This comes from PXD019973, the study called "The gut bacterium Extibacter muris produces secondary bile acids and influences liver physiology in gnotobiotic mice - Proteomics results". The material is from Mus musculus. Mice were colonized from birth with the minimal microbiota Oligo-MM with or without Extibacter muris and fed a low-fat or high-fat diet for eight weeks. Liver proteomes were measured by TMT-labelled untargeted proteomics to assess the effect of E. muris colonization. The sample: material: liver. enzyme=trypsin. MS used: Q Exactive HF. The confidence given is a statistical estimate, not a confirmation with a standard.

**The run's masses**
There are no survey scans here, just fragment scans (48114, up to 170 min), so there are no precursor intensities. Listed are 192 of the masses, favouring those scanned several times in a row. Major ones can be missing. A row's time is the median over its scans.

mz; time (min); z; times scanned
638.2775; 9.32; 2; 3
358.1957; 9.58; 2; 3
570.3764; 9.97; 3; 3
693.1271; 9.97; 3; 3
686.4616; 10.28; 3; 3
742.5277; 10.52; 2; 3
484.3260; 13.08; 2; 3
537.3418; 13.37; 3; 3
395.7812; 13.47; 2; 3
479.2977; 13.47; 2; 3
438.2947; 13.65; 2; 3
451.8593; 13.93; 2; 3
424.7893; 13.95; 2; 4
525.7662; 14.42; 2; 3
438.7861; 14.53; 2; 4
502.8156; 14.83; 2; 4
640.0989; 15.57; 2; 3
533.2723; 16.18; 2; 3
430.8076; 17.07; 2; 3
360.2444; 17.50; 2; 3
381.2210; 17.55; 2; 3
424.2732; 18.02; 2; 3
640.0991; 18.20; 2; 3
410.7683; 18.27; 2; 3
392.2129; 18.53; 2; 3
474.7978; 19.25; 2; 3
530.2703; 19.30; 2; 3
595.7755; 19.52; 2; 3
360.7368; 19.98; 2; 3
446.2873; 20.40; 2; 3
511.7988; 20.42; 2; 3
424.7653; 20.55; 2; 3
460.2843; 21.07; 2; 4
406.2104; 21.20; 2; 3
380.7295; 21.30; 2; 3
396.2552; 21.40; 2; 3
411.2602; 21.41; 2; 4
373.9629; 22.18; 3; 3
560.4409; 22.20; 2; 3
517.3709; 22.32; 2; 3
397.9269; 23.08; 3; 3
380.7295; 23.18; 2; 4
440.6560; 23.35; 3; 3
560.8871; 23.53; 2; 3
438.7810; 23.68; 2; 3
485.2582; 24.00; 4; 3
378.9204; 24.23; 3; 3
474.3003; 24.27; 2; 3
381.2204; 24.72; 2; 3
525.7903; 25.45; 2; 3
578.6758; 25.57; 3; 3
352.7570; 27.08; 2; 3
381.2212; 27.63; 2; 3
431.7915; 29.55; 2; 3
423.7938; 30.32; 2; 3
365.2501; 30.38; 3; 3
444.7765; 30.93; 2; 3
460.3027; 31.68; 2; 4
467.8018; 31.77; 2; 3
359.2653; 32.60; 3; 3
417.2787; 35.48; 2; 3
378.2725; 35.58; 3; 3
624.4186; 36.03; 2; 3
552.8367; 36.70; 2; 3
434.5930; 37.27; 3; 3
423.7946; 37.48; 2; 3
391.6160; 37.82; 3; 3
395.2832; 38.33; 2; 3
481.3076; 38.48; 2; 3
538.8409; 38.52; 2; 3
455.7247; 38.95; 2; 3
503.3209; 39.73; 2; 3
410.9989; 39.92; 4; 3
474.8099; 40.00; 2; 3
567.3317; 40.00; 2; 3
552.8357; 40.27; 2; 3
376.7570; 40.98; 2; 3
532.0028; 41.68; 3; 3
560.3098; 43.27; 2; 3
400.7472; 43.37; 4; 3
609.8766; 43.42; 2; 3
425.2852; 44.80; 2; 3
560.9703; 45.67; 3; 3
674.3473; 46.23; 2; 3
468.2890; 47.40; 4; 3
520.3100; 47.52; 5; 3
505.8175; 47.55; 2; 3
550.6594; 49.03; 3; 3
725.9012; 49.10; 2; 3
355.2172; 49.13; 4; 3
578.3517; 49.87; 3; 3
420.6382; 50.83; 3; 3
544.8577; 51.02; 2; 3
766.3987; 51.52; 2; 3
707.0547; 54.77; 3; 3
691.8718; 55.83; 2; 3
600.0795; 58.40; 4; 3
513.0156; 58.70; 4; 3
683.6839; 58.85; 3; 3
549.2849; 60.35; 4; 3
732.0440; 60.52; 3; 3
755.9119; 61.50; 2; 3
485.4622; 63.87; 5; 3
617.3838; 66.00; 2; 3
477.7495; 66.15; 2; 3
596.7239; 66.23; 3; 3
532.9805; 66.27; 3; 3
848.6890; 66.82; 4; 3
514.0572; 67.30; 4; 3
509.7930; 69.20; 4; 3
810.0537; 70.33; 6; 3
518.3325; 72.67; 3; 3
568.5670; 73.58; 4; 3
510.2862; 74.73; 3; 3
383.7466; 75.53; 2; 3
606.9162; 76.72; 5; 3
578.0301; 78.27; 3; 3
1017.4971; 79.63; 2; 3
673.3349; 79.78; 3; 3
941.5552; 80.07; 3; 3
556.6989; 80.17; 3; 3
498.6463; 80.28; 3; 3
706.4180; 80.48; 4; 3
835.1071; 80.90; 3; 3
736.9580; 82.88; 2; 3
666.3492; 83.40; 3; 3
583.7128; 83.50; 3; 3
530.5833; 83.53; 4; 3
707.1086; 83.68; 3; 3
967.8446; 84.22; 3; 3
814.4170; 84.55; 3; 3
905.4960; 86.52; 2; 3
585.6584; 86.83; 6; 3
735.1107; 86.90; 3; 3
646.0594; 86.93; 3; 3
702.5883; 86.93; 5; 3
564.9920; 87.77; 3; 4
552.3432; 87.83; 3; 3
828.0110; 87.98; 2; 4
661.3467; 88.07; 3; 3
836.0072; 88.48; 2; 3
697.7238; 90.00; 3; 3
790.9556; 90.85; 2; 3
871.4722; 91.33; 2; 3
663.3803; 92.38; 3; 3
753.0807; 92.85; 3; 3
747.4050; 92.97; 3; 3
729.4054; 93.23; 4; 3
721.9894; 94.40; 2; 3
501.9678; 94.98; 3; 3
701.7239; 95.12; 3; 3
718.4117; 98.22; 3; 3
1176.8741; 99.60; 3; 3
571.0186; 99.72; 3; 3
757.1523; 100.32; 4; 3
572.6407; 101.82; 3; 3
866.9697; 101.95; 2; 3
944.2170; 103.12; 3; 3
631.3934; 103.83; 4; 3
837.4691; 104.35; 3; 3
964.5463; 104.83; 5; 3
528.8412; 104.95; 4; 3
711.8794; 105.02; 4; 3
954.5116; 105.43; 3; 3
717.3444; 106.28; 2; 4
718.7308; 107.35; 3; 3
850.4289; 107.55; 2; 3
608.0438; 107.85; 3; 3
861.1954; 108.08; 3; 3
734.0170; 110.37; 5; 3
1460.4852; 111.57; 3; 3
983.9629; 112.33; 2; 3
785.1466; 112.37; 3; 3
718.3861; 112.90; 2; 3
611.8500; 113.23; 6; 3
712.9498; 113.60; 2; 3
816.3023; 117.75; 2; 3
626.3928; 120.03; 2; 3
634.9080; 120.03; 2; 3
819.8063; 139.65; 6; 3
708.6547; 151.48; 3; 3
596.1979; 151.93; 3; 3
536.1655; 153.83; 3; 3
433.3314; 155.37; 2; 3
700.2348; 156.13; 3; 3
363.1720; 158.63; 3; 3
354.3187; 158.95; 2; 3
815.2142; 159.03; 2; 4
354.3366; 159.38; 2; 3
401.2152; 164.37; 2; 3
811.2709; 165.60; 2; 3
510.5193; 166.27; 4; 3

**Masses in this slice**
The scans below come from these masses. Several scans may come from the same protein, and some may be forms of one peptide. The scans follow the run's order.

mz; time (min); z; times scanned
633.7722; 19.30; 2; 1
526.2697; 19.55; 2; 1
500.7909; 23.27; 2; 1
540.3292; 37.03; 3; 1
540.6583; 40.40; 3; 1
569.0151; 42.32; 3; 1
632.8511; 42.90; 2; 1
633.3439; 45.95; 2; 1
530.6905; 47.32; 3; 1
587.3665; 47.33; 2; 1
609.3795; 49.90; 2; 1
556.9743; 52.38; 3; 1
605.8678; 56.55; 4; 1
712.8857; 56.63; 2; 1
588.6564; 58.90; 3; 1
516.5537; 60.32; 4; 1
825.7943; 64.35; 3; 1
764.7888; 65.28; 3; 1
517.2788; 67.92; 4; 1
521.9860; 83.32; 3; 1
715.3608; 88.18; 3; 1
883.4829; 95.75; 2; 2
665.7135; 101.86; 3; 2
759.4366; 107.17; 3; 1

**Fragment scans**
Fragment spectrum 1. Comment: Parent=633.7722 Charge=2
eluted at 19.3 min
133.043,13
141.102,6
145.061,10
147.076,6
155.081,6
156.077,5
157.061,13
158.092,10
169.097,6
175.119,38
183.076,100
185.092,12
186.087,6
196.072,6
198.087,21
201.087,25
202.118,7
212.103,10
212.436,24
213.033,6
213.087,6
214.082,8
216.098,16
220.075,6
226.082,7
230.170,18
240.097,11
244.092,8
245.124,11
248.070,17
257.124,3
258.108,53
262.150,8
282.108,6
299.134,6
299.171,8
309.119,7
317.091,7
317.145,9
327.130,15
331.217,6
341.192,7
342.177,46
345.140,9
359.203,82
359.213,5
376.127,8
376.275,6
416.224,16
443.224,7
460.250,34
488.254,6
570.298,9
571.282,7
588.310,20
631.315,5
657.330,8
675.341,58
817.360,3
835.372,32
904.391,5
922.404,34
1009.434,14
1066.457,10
Peak labels: y1 at 175.119; y2 at 262.150; y3 at 359.203; y4 at 460.250; y5 at 588.310; y6 at 675.341; y7 at 835.372; y8 at 922.404; y9 at 1009.434; y10 at 1066.457; b2 at 201.087; b3 at 258.108; b4 at 345.140; y1-17 at 158.092; y2-17 at 245.124; y3-18 at 341.192; y3-17 at 342.177; y4-17 at 443.224; y5-18 at 570.298; y5-17 at 571.282; y6-18 at 657.330; y7-18 at 817.360; y8-18 at 904.391; b2-18 at 183.076; b3-18 at 240.097; b4-18 at 327.130; a4 at 317.145; int(GS) at 145.061; int(PS) at 185.092; int(SQ-18) at 198.087; int(SQ) at 216.098; int(SC(+57.02)-28) at 220.075; int(SC(+57.02)) at 248.070; int(C(+57.02)SQ) at 376.127; imm. C(cam) at 133.043
Leading candidate: (+42.01)-SAGSSC(+57.02)SQTPSR (prob. 0.99)
Protein: Eukaryotic translation initiation factor 4E-binding protein 1 (Eif4ebp1, Q60876)

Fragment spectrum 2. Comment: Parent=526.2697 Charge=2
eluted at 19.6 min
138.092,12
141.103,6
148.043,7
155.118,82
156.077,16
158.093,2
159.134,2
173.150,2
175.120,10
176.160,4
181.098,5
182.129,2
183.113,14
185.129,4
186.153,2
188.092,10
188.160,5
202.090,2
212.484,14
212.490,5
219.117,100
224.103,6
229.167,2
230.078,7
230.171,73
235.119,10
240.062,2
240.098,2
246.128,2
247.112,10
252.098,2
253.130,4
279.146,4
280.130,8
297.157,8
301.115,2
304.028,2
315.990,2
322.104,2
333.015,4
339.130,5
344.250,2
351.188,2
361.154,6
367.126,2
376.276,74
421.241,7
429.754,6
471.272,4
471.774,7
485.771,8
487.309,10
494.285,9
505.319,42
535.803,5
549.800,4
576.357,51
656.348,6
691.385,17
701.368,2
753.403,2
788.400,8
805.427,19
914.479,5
Peak labels: y1 at 376.276; y2 at 505.319; y3 at 576.357; y4 at 691.385; y5 at 805.427; b2 at 247.112; b3 at 361.154; y2-18 at 487.309; y5-17 at 788.400; b2-64 at 183.113; b3-64 at 297.157; a2 at 219.117; int(ND) at 230.078; int(NDA) at 301.115; cleaved tag at 230.171
Leading candidate: M(+15.99)VNDAEK(+229.16) (prob. 0.99)
Protein: Endoplasmic reticulum chaperone BiP (Hspa5, P20029)

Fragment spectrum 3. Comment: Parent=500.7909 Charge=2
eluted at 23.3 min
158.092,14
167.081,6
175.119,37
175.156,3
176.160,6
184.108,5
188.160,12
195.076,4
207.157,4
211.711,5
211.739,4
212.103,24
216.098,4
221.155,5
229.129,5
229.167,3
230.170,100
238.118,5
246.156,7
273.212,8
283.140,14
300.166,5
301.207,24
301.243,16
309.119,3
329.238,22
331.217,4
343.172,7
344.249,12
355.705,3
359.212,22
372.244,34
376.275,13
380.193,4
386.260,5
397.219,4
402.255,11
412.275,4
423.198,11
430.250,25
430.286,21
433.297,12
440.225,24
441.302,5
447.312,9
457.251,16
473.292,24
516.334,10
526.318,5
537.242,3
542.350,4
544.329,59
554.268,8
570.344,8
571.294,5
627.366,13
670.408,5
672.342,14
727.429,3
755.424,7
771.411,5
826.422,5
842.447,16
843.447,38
Peak labels: y1 at 175.119; y2 at 246.156; y4 at 457.251; y4^2+ at 229.129; y5 at 571.294; y6 at 672.342; b1 at 329.238; b2 at 430.286; b3 at 544.329; b5 at 755.424; y1-17 at 158.092; y3-17 at 343.172; y4-17 at 440.225; y5-17 at 554.268; b2-18 at 412.275; b3-18 at 526.318; a1 at 301.243; a3 at 516.334; a5 at 727.429; int(PNA) at 283.140; cleaved tag at 230.170
Leading candidate: (+229.16)-VTNPNAR (prob. 0.98)
Protein: Large ribosomal subunit protein eL32 (Rpl32, P62911)

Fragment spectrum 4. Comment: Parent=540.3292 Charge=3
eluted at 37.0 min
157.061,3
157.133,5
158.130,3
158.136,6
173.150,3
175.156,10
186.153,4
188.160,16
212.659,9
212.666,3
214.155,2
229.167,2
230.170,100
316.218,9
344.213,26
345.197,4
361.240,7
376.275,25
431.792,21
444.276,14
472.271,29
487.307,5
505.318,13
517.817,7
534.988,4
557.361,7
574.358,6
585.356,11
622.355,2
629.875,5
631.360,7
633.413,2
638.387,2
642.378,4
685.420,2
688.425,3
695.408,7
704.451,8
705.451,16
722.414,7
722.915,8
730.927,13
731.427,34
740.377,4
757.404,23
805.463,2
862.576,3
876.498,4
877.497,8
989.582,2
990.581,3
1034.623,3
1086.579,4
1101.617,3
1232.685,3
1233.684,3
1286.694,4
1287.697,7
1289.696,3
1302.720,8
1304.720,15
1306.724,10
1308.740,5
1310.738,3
Peak labels: y1 at 376.275; y2 at 505.318; y3 at 862.576; y3^2+ at 431.792; y5 at 1034.623; y5^2+ at 517.817; y6^2+ at 574.358; y7^2+ at 638.387; b1 at 344.213; b2 at 472.271; b3 at 585.356; b4 at 642.378; b5 at 757.404; b7^2+ at 622.355; y2-18 at 487.307; y7-17^2+ at 629.875; b5-17 at 740.377; a1 at 316.218; a2 at 444.276; a3 at 557.361; cleaved tag at 230.170
Leading candidate: (+229.16)-NQIGDK(+229.16)EK(+229.16) (prob. 0.99)
Protein: Endoplasmic reticulum chaperone BiP (Hspa5, P20029)

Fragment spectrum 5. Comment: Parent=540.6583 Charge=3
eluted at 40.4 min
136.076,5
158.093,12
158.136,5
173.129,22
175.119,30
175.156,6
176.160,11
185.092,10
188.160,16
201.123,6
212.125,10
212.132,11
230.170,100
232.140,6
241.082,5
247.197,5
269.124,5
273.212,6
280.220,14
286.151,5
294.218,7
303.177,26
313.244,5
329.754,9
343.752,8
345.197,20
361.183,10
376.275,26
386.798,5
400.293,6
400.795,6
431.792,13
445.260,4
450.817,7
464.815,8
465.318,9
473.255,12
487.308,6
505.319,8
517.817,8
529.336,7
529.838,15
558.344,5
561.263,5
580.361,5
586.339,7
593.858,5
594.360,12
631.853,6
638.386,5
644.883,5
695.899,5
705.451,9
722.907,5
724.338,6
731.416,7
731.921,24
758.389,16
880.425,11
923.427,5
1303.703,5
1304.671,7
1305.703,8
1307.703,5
Against scan 4, this peptide measures about 0.99 Da heavier. Recurring here: that scan's y1, y2, y3^2+, y5^2+ and y7^2+. Shifted by that mass: scan 4's b1 to 345.197, b2 to 473.255, b3 to 586.339, b5 to 758.389.
Peak labels: y1 at 376.275; y2 at 505.319; y3^2+ at 431.792; y5^2+ at 517.817; y7^2+ at 638.386; b1 at 345.197; b2 at 473.255; b3 at 586.339; b5 at 758.389; y2-18 at 487.308; a2 at 445.260; a3 at 558.344; cleaved tag at 230.170
Leading candidate: (+229.16)-N(+0.98)QIGDK(+229.16)EK(+229.16) (prob. 0.99)
Protein: Endoplasmic reticulum chaperone BiP (Hspa5, P20029)

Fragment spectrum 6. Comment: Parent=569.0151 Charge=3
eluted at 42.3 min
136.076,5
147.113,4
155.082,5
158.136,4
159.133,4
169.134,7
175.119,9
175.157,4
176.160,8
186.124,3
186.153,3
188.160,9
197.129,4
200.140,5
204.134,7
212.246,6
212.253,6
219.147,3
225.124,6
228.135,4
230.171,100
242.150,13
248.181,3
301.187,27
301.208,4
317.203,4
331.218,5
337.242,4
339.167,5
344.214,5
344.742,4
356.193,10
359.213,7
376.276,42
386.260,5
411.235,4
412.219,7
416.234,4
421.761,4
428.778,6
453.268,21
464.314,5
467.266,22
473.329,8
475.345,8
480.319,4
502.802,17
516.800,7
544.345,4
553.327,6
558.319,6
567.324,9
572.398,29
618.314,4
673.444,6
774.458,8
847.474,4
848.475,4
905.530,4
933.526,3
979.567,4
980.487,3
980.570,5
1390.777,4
Peak labels: y1 at 376.276; y2 at 475.345; y3 at 572.398; y4 at 673.444; b1 at 359.213; b4 at 933.526; b4^2+ at 467.266; b5^2+ at 516.800; b6^2+ at 567.324; b6-18^2+ at 558.319; a1 at 331.218; a4 at 905.530; cleaved tag at 230.171
Leading candidate: (+229.16)-EK(+229.16)GC(+57.02)VTPVK(+229.16) (prob. 0.99)
Protein: Procathepsin L (Ctsl, P06797)

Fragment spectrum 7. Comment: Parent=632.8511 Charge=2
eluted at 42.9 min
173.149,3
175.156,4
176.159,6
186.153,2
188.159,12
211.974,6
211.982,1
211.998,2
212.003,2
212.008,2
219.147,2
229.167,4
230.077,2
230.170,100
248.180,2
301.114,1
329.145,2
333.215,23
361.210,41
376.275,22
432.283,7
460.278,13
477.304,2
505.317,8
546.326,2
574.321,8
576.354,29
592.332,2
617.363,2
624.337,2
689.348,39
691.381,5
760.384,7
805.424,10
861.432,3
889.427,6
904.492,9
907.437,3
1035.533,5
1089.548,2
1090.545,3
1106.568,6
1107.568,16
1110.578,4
Against scan 2, this peptide measures about 213.16 Da heavier. The peaks in common include that scan's y1, y2, y3, y4 and y5. Shifted by that mass: that scan's b2 to 460.278, b3 to 574.321.
Peak labels: y1 at 376.275; y2 at 505.317; y3 at 576.354; y4 at 691.381; y5 at 805.424; y6 at 904.492; b1 at 361.210; b2 at 460.278; b3 at 574.321; b4 at 689.348; b5 at 760.384; b6 at 889.427; a1 at 333.215; a2 at 432.283; a3 at 546.326; a6 at 861.432; parent-17^2+ at 624.337; int(ND) at 230.077; int(NDA) at 301.114; int(VND) at 329.145; cleaved tag at 230.170
Leading candidate: (+229.16)-MVNDAEK(+229.16) (prob. 0.99)
Protein: Endoplasmic reticulum chaperone BiP (Hspa5, P20029)

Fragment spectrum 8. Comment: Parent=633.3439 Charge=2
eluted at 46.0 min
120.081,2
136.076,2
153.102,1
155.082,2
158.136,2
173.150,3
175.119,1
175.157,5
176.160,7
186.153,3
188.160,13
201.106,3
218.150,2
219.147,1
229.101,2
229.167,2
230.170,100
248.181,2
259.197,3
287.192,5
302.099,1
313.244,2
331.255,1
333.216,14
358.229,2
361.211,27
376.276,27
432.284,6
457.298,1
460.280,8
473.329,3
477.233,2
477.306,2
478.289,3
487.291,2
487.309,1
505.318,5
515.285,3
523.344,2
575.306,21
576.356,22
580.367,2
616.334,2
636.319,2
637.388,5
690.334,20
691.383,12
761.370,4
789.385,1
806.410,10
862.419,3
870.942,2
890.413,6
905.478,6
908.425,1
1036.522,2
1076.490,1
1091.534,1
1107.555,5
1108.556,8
Relative to scan 7, this peptide measures about 0.99 Da heavier. Recurring here: scan 7's b1, b2, y1, y2, y3 and y4. Shifted by that mass: that scan's b3 to 575.306, b4 to 690.334, b5 to 761.370, b6 to 890.413, y5 to 806.410.
Peak labels: y1 at 376.276; y2 at 505.318; y3 at 576.356; y4 at 691.383; y5 at 806.410; y6 at 905.478; b1 at 361.211; b2 at 460.280; b3 at 575.306; b4 at 690.334; b5 at 761.370; b6 at 890.413; y2-18 at 487.309; y5-17 at 789.385; a1 at 333.216; a2 at 432.284; a6 at 862.419; int(N(+0.98)DA) at 302.099; cleaved tag at 230.170
Leading candidate: (+229.16)-MVN(+0.98)DAEK(+229.16) (prob. 0.99)
Protein: Endoplasmic reticulum chaperone BiP (Hspa5, P20029)

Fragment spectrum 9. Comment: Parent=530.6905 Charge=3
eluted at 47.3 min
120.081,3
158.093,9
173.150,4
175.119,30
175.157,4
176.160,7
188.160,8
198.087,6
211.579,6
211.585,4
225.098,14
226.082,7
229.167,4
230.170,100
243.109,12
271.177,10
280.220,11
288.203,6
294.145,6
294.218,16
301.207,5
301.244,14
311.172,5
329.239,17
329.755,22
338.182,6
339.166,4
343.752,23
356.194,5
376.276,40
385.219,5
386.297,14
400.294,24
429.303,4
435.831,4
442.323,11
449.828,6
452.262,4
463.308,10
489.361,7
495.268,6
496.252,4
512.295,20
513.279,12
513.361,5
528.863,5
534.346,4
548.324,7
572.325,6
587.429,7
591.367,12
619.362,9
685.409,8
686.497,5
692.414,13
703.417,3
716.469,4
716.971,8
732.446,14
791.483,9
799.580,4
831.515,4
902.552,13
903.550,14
Peak labels: y1 at 376.276; y2 at 463.308; y3 at 534.346; y4 at 591.367; y5 at 692.414; y6 at 791.483; b1 at 587.429; b1^2+ at 294.218; b2 at 686.497; b2^2+ at 343.752; b3 at 799.580; b3^2+ at 400.294; b4^2+ at 449.828; b6^2+ at 528.863; cleaved tag at 230.170
Leading candidate: (+229.16)-K(+229.16)VIVTGASK(+229.16) (prob. 0.99)
Protein: 11-beta-hydroxysteroid dehydrogenase 1 (Hsd11b1, P50172)

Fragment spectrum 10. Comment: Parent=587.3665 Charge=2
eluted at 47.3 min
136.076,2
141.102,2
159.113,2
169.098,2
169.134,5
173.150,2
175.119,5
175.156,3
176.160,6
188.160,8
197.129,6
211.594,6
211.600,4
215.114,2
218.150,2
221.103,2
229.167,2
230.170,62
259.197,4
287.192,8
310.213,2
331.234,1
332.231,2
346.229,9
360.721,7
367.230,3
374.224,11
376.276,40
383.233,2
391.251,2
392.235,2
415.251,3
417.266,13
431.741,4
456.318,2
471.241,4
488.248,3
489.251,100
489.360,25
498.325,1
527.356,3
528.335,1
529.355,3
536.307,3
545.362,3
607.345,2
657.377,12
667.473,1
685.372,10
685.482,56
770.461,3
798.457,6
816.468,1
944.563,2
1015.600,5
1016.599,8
Peak labels: y1 at 376.276; y2 at 489.360; y4 at 685.482; b1 at 287.192; b2 at 374.224; b3 at 489.251; b5 at 685.372; b6 at 798.457; y4-18 at 667.473; b3-18 at 471.241; a1 at 259.197; a2 at 346.229; a5 at 657.377; a6 at 770.461; int(PV-28) at 169.134; int(PV) at 197.129; int(PVL) at 310.213; cleaved tag at 230.170
Leading candidate: (+229.16)-GSDPVLK(+229.16) (prob. 0.98)
Protein: Selenoprotein F (Selenof, Q9ERR7)

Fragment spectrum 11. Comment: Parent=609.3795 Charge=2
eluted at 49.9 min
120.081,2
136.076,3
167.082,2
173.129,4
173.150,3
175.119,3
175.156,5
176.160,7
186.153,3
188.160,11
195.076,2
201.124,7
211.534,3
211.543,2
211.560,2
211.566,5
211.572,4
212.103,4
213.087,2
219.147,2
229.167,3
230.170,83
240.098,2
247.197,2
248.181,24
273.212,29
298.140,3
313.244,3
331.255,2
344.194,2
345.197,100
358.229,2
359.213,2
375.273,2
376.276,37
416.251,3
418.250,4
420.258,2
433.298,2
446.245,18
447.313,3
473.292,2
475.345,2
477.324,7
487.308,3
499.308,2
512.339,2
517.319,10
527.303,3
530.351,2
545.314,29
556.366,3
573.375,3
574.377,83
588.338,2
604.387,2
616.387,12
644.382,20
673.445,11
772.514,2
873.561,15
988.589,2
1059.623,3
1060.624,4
Peak labels: y1 at 376.276; y2 at 477.324; y3 at 574.377; y4 at 673.445; y5 at 772.514; y6 at 873.561; b1 at 345.197; b2 at 446.245; b3 at 545.314; b4 at 644.382; y3-18 at 556.366; b3-18 at 527.303; a2 at 418.250; a3 at 517.319; a4 at 616.387; int(TV-28) at 173.129; int(TV) at 201.124; cleaved tag at 230.170
Leading candidate: (+229.16)-N(+0.98)TVVPTK(+229.16) (prob. 0.99)
Protein: Endoplasmic reticulum chaperone BiP (Hspa5, P20029)

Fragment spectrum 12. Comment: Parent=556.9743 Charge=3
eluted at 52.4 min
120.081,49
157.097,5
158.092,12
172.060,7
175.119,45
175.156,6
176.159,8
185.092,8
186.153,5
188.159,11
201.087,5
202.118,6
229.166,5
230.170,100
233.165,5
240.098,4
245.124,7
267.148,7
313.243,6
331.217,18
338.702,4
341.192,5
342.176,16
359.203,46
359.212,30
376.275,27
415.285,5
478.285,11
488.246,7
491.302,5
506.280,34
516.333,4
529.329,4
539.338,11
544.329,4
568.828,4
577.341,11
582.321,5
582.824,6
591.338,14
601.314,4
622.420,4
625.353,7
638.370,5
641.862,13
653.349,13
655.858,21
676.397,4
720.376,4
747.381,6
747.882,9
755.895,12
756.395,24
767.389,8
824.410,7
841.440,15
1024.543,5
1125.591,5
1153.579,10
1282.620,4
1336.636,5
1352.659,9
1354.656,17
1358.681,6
Peak labels: y1 at 175.119; y3 at 359.203; y4 at 488.246; y8^2+ at 582.321; b1 at 359.212; b2 at 506.280; b3 at 653.349; b4 at 767.389; b5 at 824.410; b6^2+ at 591.338; b7^2+ at 655.858; y1-17 at 158.092; y2-17 at 245.124; y3-18 at 341.192; y3-17 at 342.176; b6-17^2+ at 582.824; a1 at 331.217; a2 at 478.285; a3 at 625.353; int(PS-28) at 157.097; int(PS) at 185.092; int(GK(+229.16)) at 415.285; int(NGK(+229.16)) at 529.329; int(GK(+229.16)E) at 544.329; int(FNGK(+229.16)) at 676.397; imm. F at 120.081; cleaved tag at 230.170
Leading candidate: (+229.16)-EFFNGK(+229.16)EPSR (prob. 0.99)
Protein: Endoplasmic reticulum chaperone BiP (Hspa5, P20029)

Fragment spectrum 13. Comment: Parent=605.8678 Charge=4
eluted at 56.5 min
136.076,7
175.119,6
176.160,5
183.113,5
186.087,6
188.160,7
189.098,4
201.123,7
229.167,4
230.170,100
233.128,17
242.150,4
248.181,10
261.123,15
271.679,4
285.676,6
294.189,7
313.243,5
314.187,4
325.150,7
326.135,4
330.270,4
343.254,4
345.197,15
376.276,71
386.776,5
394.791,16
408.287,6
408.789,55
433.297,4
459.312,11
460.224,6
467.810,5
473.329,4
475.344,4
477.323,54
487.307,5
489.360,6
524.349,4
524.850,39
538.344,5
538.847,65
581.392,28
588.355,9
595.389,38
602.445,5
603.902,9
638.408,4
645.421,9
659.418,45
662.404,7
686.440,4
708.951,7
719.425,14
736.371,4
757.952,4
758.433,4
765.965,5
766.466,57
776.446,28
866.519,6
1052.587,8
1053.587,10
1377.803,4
Peak labels: y1 at 376.276; y2 at 477.323; y4 at 662.404; y5 at 719.425; y6 at 776.446; b2 at 459.312; b3^2+ at 408.789; b5^2+ at 538.847; b6^2+ at 595.389; b7^2+ at 659.418; b8^2+ at 708.951; b9^2+ at 766.466; y3-17 at 588.355; y3-18^2+ at 294.189; y6-18 at 758.433; b9-17^2+ at 757.952; a1 at 330.270; int(GQ) at 186.087; int(PY-28) at 233.128; int(IQ) at 242.150; int(PY) at 261.123; imm. Y at 136.076; cleaved tag at 230.170
Leading candidate: (+229.16)-KTK(+229.16)PYIQVDIGGGQTK(+229.16) (prob. 0.95)
Protein: Endoplasmic reticulum chaperone BiP (Hspa5, P20029)

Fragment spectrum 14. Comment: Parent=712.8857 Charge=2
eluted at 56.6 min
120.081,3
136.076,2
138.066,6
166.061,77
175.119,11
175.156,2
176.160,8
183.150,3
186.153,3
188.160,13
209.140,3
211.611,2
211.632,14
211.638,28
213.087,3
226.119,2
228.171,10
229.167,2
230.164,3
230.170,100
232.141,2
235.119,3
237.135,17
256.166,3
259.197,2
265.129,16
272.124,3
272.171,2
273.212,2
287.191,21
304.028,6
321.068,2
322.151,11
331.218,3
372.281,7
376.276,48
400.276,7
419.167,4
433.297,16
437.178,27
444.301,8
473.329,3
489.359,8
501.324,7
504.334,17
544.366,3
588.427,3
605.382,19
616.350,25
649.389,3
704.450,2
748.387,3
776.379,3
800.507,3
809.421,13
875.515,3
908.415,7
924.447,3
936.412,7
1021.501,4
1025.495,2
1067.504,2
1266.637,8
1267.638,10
Peak labels: y1 at 376.276; y2 at 489.359; y3 at 649.389; y4 at 809.421; y5 at 924.447; y6 at 1025.495; b1 at 287.191; b2 at 400.276; b3 at 501.324; b4 at 616.350; b5 at 776.379; b6 at 936.412; a1 at 259.197; a2 at 372.281; a3 at 473.329; a5 at 748.387; a6 at 908.415; cleaved tag at 230.170
Leading candidate: (+229.16)-GLTDC(+57.02)C(+57.02)LK(+229.16) (prob. 0.99)
Protein: Mitochondrial ornithine transporter 1 (Slc25a15, Q9WVD5)

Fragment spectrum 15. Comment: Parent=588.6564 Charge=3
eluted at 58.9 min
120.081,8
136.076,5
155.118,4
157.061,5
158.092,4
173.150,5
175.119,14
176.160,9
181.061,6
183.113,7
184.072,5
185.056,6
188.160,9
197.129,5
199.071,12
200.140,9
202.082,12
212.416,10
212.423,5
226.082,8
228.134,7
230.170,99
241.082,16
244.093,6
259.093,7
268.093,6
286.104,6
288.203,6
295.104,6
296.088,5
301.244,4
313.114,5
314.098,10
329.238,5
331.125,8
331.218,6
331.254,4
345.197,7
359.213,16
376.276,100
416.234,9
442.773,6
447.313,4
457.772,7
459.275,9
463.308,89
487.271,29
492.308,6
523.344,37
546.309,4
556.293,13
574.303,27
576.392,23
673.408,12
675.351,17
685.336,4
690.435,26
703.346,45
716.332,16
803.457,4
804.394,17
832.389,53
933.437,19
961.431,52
Peak labels: y1 at 376.276; y2 at 463.308; y3 at 576.392; y4 at 690.435; b1 at 359.213; b2 at 416.234; b3 at 487.271; b4 at 574.303; b5 at 703.346; b6 at 832.389; b7 at 961.431; y4-17 at 673.408; b4-18 at 556.293; b5-18 at 685.336; a1 at 331.218; a3 at 459.275; a4 at 546.309; a5 at 675.351; a6 at 804.394; a7 at 933.437; int(IN-28) at 200.140; int(IN) at 228.134; int(EE-18) at 241.082; int(EE) at 259.093; cleaved tag at 230.170
Leading candidate: (+229.16)-EGASEEEINLSK(+229.16) (prob. 0.90)
Protein: Carboxylesterase 1F (Ces1f, Q91WU0) (or a close relative)

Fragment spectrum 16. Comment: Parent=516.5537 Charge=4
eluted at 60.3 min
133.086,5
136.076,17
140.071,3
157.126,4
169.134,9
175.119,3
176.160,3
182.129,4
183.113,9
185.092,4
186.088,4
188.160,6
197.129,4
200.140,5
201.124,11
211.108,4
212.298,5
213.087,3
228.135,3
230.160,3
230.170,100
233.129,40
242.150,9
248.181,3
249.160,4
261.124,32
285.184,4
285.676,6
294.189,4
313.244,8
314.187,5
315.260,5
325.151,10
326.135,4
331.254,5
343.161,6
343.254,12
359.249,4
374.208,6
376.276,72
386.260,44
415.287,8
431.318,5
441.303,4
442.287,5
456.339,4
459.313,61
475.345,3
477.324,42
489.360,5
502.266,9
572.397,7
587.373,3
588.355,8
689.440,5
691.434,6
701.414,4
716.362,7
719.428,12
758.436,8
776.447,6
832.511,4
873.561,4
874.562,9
Against scan 13, this peptide measures about 357.26 Da lighter. Shared peaks include scan 13's y1, y2 and y6. Shifted by that mass, divided by the ion's charge: that scan's b3^2+ to 230.160 (b2^2+ here).
Peak labels: y1 at 376.276; y2 at 477.324; y6 at 776.447; b2 at 459.313; b2^2+ at 230.160; b4 at 719.428; b5 at 832.511; y1-17 at 359.249; y3-18 at 587.373; y3-17 at 588.355; y3-18^2+ at 294.189; y6-18 at 758.436; b2-18 at 441.303; b2-17 at 442.287; a2 at 431.318; a4 at 691.434; int(IGG) at 228.135; int(QVD) at 343.161; int(PYI) at 374.208; int(PYIQ) at 502.266; int(PYIQVD) at 716.362; imm. Y at 136.076; cleaved tag at 230.170
Leading candidate: TK(+229.16)PYIQVDIGGGQTK(+229.16) (prob. 0.99)
Protein: Endoplasmic reticulum chaperone BiP (Hspa5, P20029)

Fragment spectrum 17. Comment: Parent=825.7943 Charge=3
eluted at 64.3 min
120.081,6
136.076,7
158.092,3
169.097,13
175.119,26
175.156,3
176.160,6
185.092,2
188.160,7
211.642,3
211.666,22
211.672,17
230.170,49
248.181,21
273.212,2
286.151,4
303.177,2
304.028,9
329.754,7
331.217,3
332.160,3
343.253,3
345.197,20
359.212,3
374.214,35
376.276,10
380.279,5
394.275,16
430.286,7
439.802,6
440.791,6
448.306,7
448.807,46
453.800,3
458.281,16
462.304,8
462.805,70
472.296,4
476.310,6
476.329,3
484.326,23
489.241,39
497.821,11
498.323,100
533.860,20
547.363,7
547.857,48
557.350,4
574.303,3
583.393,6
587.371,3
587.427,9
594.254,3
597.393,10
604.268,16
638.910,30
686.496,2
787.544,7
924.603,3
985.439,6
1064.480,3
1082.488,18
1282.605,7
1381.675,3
Peak labels: y1 at 175.119; y2 at 303.177; y3 at 374.214; y4 at 489.241; y5 at 604.268; y8 at 985.439; y9 at 1082.488; y11 at 1282.605; y12 at 1381.675; b1 at 587.427; b2 at 686.496; b3 at 787.544; b3^2+ at 394.275; b4 at 924.603; b4^2+ at 462.805; b5^2+ at 498.323; b6^2+ at 547.857; b7^2+ at 597.393; y1-17 at 158.092; y2-17 at 286.151; y9-18 at 1064.480; b4-18^2+ at 453.800; b8-18^2+ at 638.910; int(PA) at 169.097; int(PAY) at 332.160; int(PAYFN(+0.98)) at 594.254; imm. F at 120.081; imm. Y at 136.076; cleaved tag at 230.170
Leading candidate: (+229.16)-K(+229.16)VTHAVVTVPAYFN(+0.98)DAQR (prob. 0.99)
Protein: Endoplasmic reticulum chaperone BiP (Hspa5, P20029)

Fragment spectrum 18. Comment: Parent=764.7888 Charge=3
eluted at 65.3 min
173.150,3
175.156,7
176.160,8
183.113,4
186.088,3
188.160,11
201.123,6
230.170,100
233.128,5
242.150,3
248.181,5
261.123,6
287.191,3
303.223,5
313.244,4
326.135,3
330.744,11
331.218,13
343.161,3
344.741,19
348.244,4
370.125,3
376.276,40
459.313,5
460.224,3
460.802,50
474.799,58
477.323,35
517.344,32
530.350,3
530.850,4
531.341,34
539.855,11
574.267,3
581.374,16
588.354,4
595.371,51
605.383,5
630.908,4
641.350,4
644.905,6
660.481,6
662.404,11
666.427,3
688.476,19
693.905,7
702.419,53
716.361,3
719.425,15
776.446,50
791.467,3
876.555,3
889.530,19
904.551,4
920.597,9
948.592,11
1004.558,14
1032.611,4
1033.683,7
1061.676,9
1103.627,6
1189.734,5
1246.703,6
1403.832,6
Compared with scan 16, this peptide measures about 229.16 Da heavier. Shared peaks include that scan's y1, y2 and y6. Moved by the same mass, divided by the ion's charge: scan 16's b2 to 688.476, b2^2+ to 344.741, b4 to 948.592, b5 to 1061.676.
Peak labels: y1 at 376.276; y2 at 477.323; y3 at 605.383; y4 at 662.404; y5 at 719.425; y6 at 776.446; y7 at 889.530; y8 at 1004.558; y9 at 1103.627; b1 at 331.218; b2 at 688.476; b2^2+ at 344.741; b4 at 948.592; b4^2+ at 474.799; b5 at 1061.676; b5^2+ at 531.341; b6 at 1189.734; b6^2+ at 595.371; b7^2+ at 644.905; b8 at 1403.832; b8^2+ at 702.419; y2-18 at 459.313; y3-17 at 588.354; b8-17^2+ at 693.905; a1 at 303.223; a2 at 660.481; a4 at 920.597; a5 at 1033.683; int(GQ) at 186.088; int(PY-28) at 233.128; int(IQ) at 242.150; int(PY) at 261.123; int(QVD) at 343.161; int(PYIQVD) at 716.361; cleaved tag at 230.170
Leading candidate: (+229.16)-TK(+229.16)PYIQVDIGGGQTK(+229.16) (prob. 0.99)
Protein: Endoplasmic reticulum chaperone BiP (Hspa5, P20029)

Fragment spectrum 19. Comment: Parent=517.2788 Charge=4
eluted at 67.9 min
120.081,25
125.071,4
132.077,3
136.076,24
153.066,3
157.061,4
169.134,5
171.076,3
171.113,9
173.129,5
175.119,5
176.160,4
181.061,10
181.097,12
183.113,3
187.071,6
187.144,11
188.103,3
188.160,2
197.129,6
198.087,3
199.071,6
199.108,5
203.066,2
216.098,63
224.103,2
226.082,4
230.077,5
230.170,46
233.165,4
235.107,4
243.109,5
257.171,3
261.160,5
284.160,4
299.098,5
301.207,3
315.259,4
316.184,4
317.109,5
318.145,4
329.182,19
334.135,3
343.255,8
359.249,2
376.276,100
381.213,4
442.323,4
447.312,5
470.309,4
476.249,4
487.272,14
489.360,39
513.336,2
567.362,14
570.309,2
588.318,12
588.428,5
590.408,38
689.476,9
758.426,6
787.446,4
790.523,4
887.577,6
Peak labels: y1 at 376.276; y2 at 489.360; y3 at 590.408; y4 at 689.476; y5 at 790.523; y6 at 887.577; b2 at 216.098; b3 at 329.182; b4 at 476.249; y1-17 at 359.249; b2-18 at 198.087; b2-17 at 199.071; a2 at 188.103; int(PT-28) at 171.113; int(PT-18) at 181.097; int(PT) at 199.108; int(SD) at 203.066; int(DN) at 230.077; int(IF-28) at 233.165; int(FS) at 235.107; int(NQ) at 243.109; int(IF) at 261.160; int(SDN-18) at 299.098; int(SDN) at 317.109; imm. F at 120.081; cleaved tag at 230.170
Leading candidate: SQIFSTASDNQPTVTIK(+229.16) (prob. 0.99)
Protein: Endoplasmic reticulum chaperone BiP (Hspa5, P20029)

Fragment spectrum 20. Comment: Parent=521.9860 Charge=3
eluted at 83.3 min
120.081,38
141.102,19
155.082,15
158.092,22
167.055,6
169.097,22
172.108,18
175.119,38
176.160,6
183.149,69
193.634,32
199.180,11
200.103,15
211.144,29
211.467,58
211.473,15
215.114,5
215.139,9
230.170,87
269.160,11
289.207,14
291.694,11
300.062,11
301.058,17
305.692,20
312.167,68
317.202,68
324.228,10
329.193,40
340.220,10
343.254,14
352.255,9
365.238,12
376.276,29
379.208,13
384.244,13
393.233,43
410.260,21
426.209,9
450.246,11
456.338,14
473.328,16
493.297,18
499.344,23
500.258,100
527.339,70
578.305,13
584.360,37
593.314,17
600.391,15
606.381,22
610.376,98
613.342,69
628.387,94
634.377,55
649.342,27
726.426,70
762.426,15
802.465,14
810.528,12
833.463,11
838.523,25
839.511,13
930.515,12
Peak labels: y1 at 175.119; y3 at 329.193; y5 at 500.258; y6 at 613.342; y7 at 726.426; y8 at 839.511; b1 at 317.202; b3 at 527.339; b4 at 628.387; b6 at 838.523; y1-17 at 158.092; y2-17 at 215.114; y3-17 at 312.167; y4-17 at 426.209; b4-18 at 610.376; a1 at 289.207; a3 at 499.344; a4 at 600.391; a6 at 810.528; int(PG) at 155.082; int(PL-28) at 183.149; int(PL) at 211.144; int(LT) at 215.139; int(PIL) at 324.228; cleaved tag at 230.170
Leading candidate: (+229.16)-SPLTPILLGNPGR (prob. 0.99)
Protein: 11-beta-hydroxysteroid dehydrogenase 1 (Hsd11b1, P50172)

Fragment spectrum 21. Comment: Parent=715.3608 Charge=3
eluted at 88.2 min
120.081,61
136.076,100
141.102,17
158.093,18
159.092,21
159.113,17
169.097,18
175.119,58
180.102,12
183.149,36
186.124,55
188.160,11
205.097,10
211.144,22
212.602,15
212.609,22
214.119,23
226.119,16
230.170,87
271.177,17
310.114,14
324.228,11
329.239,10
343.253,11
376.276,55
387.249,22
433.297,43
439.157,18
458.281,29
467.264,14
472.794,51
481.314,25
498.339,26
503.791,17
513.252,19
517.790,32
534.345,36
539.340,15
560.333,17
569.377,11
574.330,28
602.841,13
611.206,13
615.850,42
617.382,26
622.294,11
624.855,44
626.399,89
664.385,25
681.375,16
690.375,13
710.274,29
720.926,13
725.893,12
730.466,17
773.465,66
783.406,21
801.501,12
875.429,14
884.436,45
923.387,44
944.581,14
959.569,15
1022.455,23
Peak labels: y1 at 175.119; y4 at 498.339; y5 at 569.377; y6 at 626.399; y7 at 773.465; y9 at 959.569; b2 at 214.119; b6 at 622.294; b9 at 923.387; b10 at 1022.455; y1-17 at 158.093; y2-17 at 271.177; y4-17 at 481.314; y11-17^2+ at 602.841; a2 at 186.124; int(GAP) at 226.119; int(GDH) at 310.114; int(PIL) at 324.228; int(DHAD) at 439.157; imm. F at 120.081; imm. Y at 136.076
Leading candidate: NVVGDHADDVYSVFGAPILR (prob. 0.99)
Protein: Carboxylesterase 1F (Ces1f, Q91WU0)

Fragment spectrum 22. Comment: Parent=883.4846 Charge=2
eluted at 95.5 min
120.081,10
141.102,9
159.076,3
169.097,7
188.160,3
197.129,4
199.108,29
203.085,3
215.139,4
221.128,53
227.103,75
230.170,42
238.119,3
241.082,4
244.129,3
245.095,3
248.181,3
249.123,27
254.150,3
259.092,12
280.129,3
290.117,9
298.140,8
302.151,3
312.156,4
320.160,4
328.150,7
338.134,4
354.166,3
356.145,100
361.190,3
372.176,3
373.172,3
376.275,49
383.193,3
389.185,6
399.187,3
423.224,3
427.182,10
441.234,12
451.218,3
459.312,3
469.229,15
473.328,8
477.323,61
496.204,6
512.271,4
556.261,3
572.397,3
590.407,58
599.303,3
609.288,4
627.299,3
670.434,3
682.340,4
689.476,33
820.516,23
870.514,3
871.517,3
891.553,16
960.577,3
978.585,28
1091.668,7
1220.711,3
Peak labels: y1 at 376.275; y2 at 477.323; y3 at 590.407; y4 at 689.476; y5 at 820.516; y6 at 891.553; y7 at 978.585; y8 at 1091.668; y9 at 1220.711; b2 at 249.123; b3 at 320.160; y2-18 at 459.312; y3-18 at 572.397; y7-18 at 960.577; b3-18 at 302.151; a2 at 221.128; int(AP-28) at 141.102; int(SA) at 159.076; int(AP) at 169.097; int(LT-18) at 197.129; int(PE-28) at 199.108; int(AM) at 203.085; int(LT) at 215.139; int(PE) at 227.103; int(EE-18) at 241.082; int(EE) at 259.092; int(APE-18) at 280.129; int(SAM) at 290.117; int(APE) at 298.140; int(PEE-18) at 338.134; int(EEI-18) at 354.166; int(PEE) at 356.145; int(EEI) at 372.176; int(SAMV) at 389.185; int(APEE) at 427.182; int(PEEI) at 469.229; int(PEEIS) at 556.261; int(PEEISA) at 627.299; imm. F at 120.081; cleaved tag at 230.170
Leading candidate: TFAPEEISAMVLTK(+229.16) (prob. 0.99)
Protein: Endoplasmic reticulum chaperone BiP (Hspa5, P20029)

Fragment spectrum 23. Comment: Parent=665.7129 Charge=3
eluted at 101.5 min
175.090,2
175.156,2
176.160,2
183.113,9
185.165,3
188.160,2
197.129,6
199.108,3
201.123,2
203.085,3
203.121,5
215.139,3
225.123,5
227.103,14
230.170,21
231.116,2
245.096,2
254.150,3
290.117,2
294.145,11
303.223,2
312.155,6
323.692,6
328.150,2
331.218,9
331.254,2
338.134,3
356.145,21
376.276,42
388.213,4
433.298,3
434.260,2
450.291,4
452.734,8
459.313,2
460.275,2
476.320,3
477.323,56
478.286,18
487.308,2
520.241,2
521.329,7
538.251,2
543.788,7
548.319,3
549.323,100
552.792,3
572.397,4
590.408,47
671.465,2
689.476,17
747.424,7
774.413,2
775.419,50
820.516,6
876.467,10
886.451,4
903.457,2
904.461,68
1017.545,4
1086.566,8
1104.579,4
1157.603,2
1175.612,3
Compared with scan 22, this peptide measures about 229.16 Da heavier. Recurring here: scan 22's y1, y2, y3, y4 and y5. Shifted by that mass: that scan's b2 to 478.286, b3 to 549.323.
Peak labels: y1 at 376.276; y2 at 477.323; y3 at 590.408; y4 at 689.476; y5 at 820.516; b1 at 331.218; b2 at 478.286; b3 at 549.323; b5 at 775.419; b6 at 904.461; b7 at 1017.545; b8 at 1104.579; b9 at 1175.612; y2-18 at 459.313; y3-18 at 572.397; y4-18 at 671.465; b2-18 at 460.275; b6-18 at 886.451; b8-18 at 1086.566; b9-18 at 1157.603; a1 at 303.223; a2 at 450.291; a3 at 521.329; a5 at 747.424; a6 at 876.467; int(AM-28) at 175.090; int(IS-18) at 183.113; int(LT-18) at 197.129; int(PE-28) at 199.108; int(IS) at 201.123; int(AM) at 203.085; int(MV-28) at 203.121; int(LT) at 215.139; int(PE) at 227.103; int(MV) at 231.116; int(SAM) at 290.117; int(PEE-18) at 338.134; int(PEE) at 356.145; cleaved tag at 230.170
Leading candidate: (+229.16)-TFAPEEISAMVLTK(+229.16) (prob. 0.99)
Protein: Endoplasmic reticulum chaperone BiP (Hspa5, P20029)

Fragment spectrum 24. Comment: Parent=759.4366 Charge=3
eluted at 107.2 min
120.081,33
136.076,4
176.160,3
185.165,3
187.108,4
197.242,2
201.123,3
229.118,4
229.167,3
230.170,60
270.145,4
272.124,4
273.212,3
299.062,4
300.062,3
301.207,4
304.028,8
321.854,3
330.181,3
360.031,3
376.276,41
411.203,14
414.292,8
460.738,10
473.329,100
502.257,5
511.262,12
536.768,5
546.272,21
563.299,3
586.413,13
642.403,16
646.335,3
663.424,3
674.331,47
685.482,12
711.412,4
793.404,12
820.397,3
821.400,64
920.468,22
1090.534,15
Peak labels: y1 at 376.276; y2 at 473.329; y3 at 586.413; y4 at 685.482; b3 at 546.272; b4 at 674.331; b5 at 821.400; b6 at 920.468; b8-18 at 1090.534; a4 at 646.335; a5 at 793.404; int(SV) at 187.108; int(VT) at 201.123; int(LD) at 229.118; int(DGV) at 272.124; imm. F at 120.081; cleaved tag at 230.170
Leading candidate: (+229.16)-NSDQFVTSVLDGVVLPK(+229.16) (prob. 0.99)
Protein: Carboxylesterase 1F (Ces1f, Q91WU0)

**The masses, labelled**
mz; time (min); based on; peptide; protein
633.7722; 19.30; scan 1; (+42.01)-SAGSSC(+57.02)SQTPSR; Eif4ebp1
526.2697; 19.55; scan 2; M(+15.99)VNDAEK(+229.16); Hspa5
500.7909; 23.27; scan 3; (+229.16)-VTNPNAR; Rpl32
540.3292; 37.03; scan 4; (+229.16)-NQIGDK(+229.16)EK(+229.16); Hspa5
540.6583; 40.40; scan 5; (+229.16)-N(+0.98)QIGDK(+229.16)EK(+229.16); Hspa5
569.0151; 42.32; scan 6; (+229.16)-EK(+229.16)GC(+57.02)VTPVK(+229.16); Ctsl
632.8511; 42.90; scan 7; (+229.16)-MVNDAEK(+229.16); Hspa5
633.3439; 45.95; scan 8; (+229.16)-MVN(+0.98)DAEK(+229.16); Hspa5
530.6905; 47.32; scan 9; (+229.16)-K(+229.16)VIVTGASK(+229.16); Hsd11b1
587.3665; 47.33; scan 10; (+229.16)-GSDPVLK(+229.16); Selenof
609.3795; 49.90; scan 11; (+229.16)-N(+0.98)TVVPTK(+229.16); Hspa5
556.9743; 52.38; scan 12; (+229.16)-EFFNGK(+229.16)EPSR; Hspa5
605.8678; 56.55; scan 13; (+229.16)-KTK(+229.16)PYIQVDIGGGQTK(+229.16); Hspa5
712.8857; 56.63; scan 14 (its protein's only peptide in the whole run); (+229.16)-GLTDC(+57.02)C(+57.02)LK(+229.16); Slc25a15 (rests on one peptide)
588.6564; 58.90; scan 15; (+229.16)-EGASEEEINLSK(+229.16); Ces1f (or a close relative)
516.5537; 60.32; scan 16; TK(+229.16)PYIQVDIGGGQTK(+229.16); Hspa5
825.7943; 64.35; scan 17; (+229.16)-K(+229.16)VTHAVVTVPAYFN(+0.98)DAQR; Hspa5
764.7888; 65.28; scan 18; (+229.16)-TK(+229.16)PYIQVDIGGGQTK(+229.16); Hspa5
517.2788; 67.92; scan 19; SQIFSTASDNQPTVTIK(+229.16); Hspa5
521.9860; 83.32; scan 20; (+229.16)-SPLTPILLGNPGR; Hsd11b1
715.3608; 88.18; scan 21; NVVGDHADDVYSVFGAPILR; Ces1f
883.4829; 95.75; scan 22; TFAPEEISAMVLTK(+229.16); Hspa5
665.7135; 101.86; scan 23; (+229.16)-TFAPEEISAMVLTK(+229.16); Hspa5
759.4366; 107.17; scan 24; (+229.16)-NSDQFVTSVLDGVVLPK(+229.16); Ces1f

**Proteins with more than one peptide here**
- Scans 2, 4, 5, 7, 8, 11, 12, 13, 16, 17, 18, 19, 22 and 23: 9 peptides of Endoplasmic reticulum chaperone BiP (Hspa5, P20029). These scans cover residues 124-153, 165-182, 378-387, 441-447, 449-465, 542-548 and 575-582 of its 655 residues.
- Scans 9 and 20: 2 peptides of 11-beta-hydroxysteroid dehydrogenase 1 (Hsd11b1, P50172). These scans cover residues 36-44 and 261-273 of its 292 residues.
- Scans 15, 21 and 24: 3 peptides of Carboxylesterase 1F (Ces1f, Q91WU0). These scans cover residues 313-329 and 461-492 of its 561 residues. 1 of the peptides could also come from a close relative.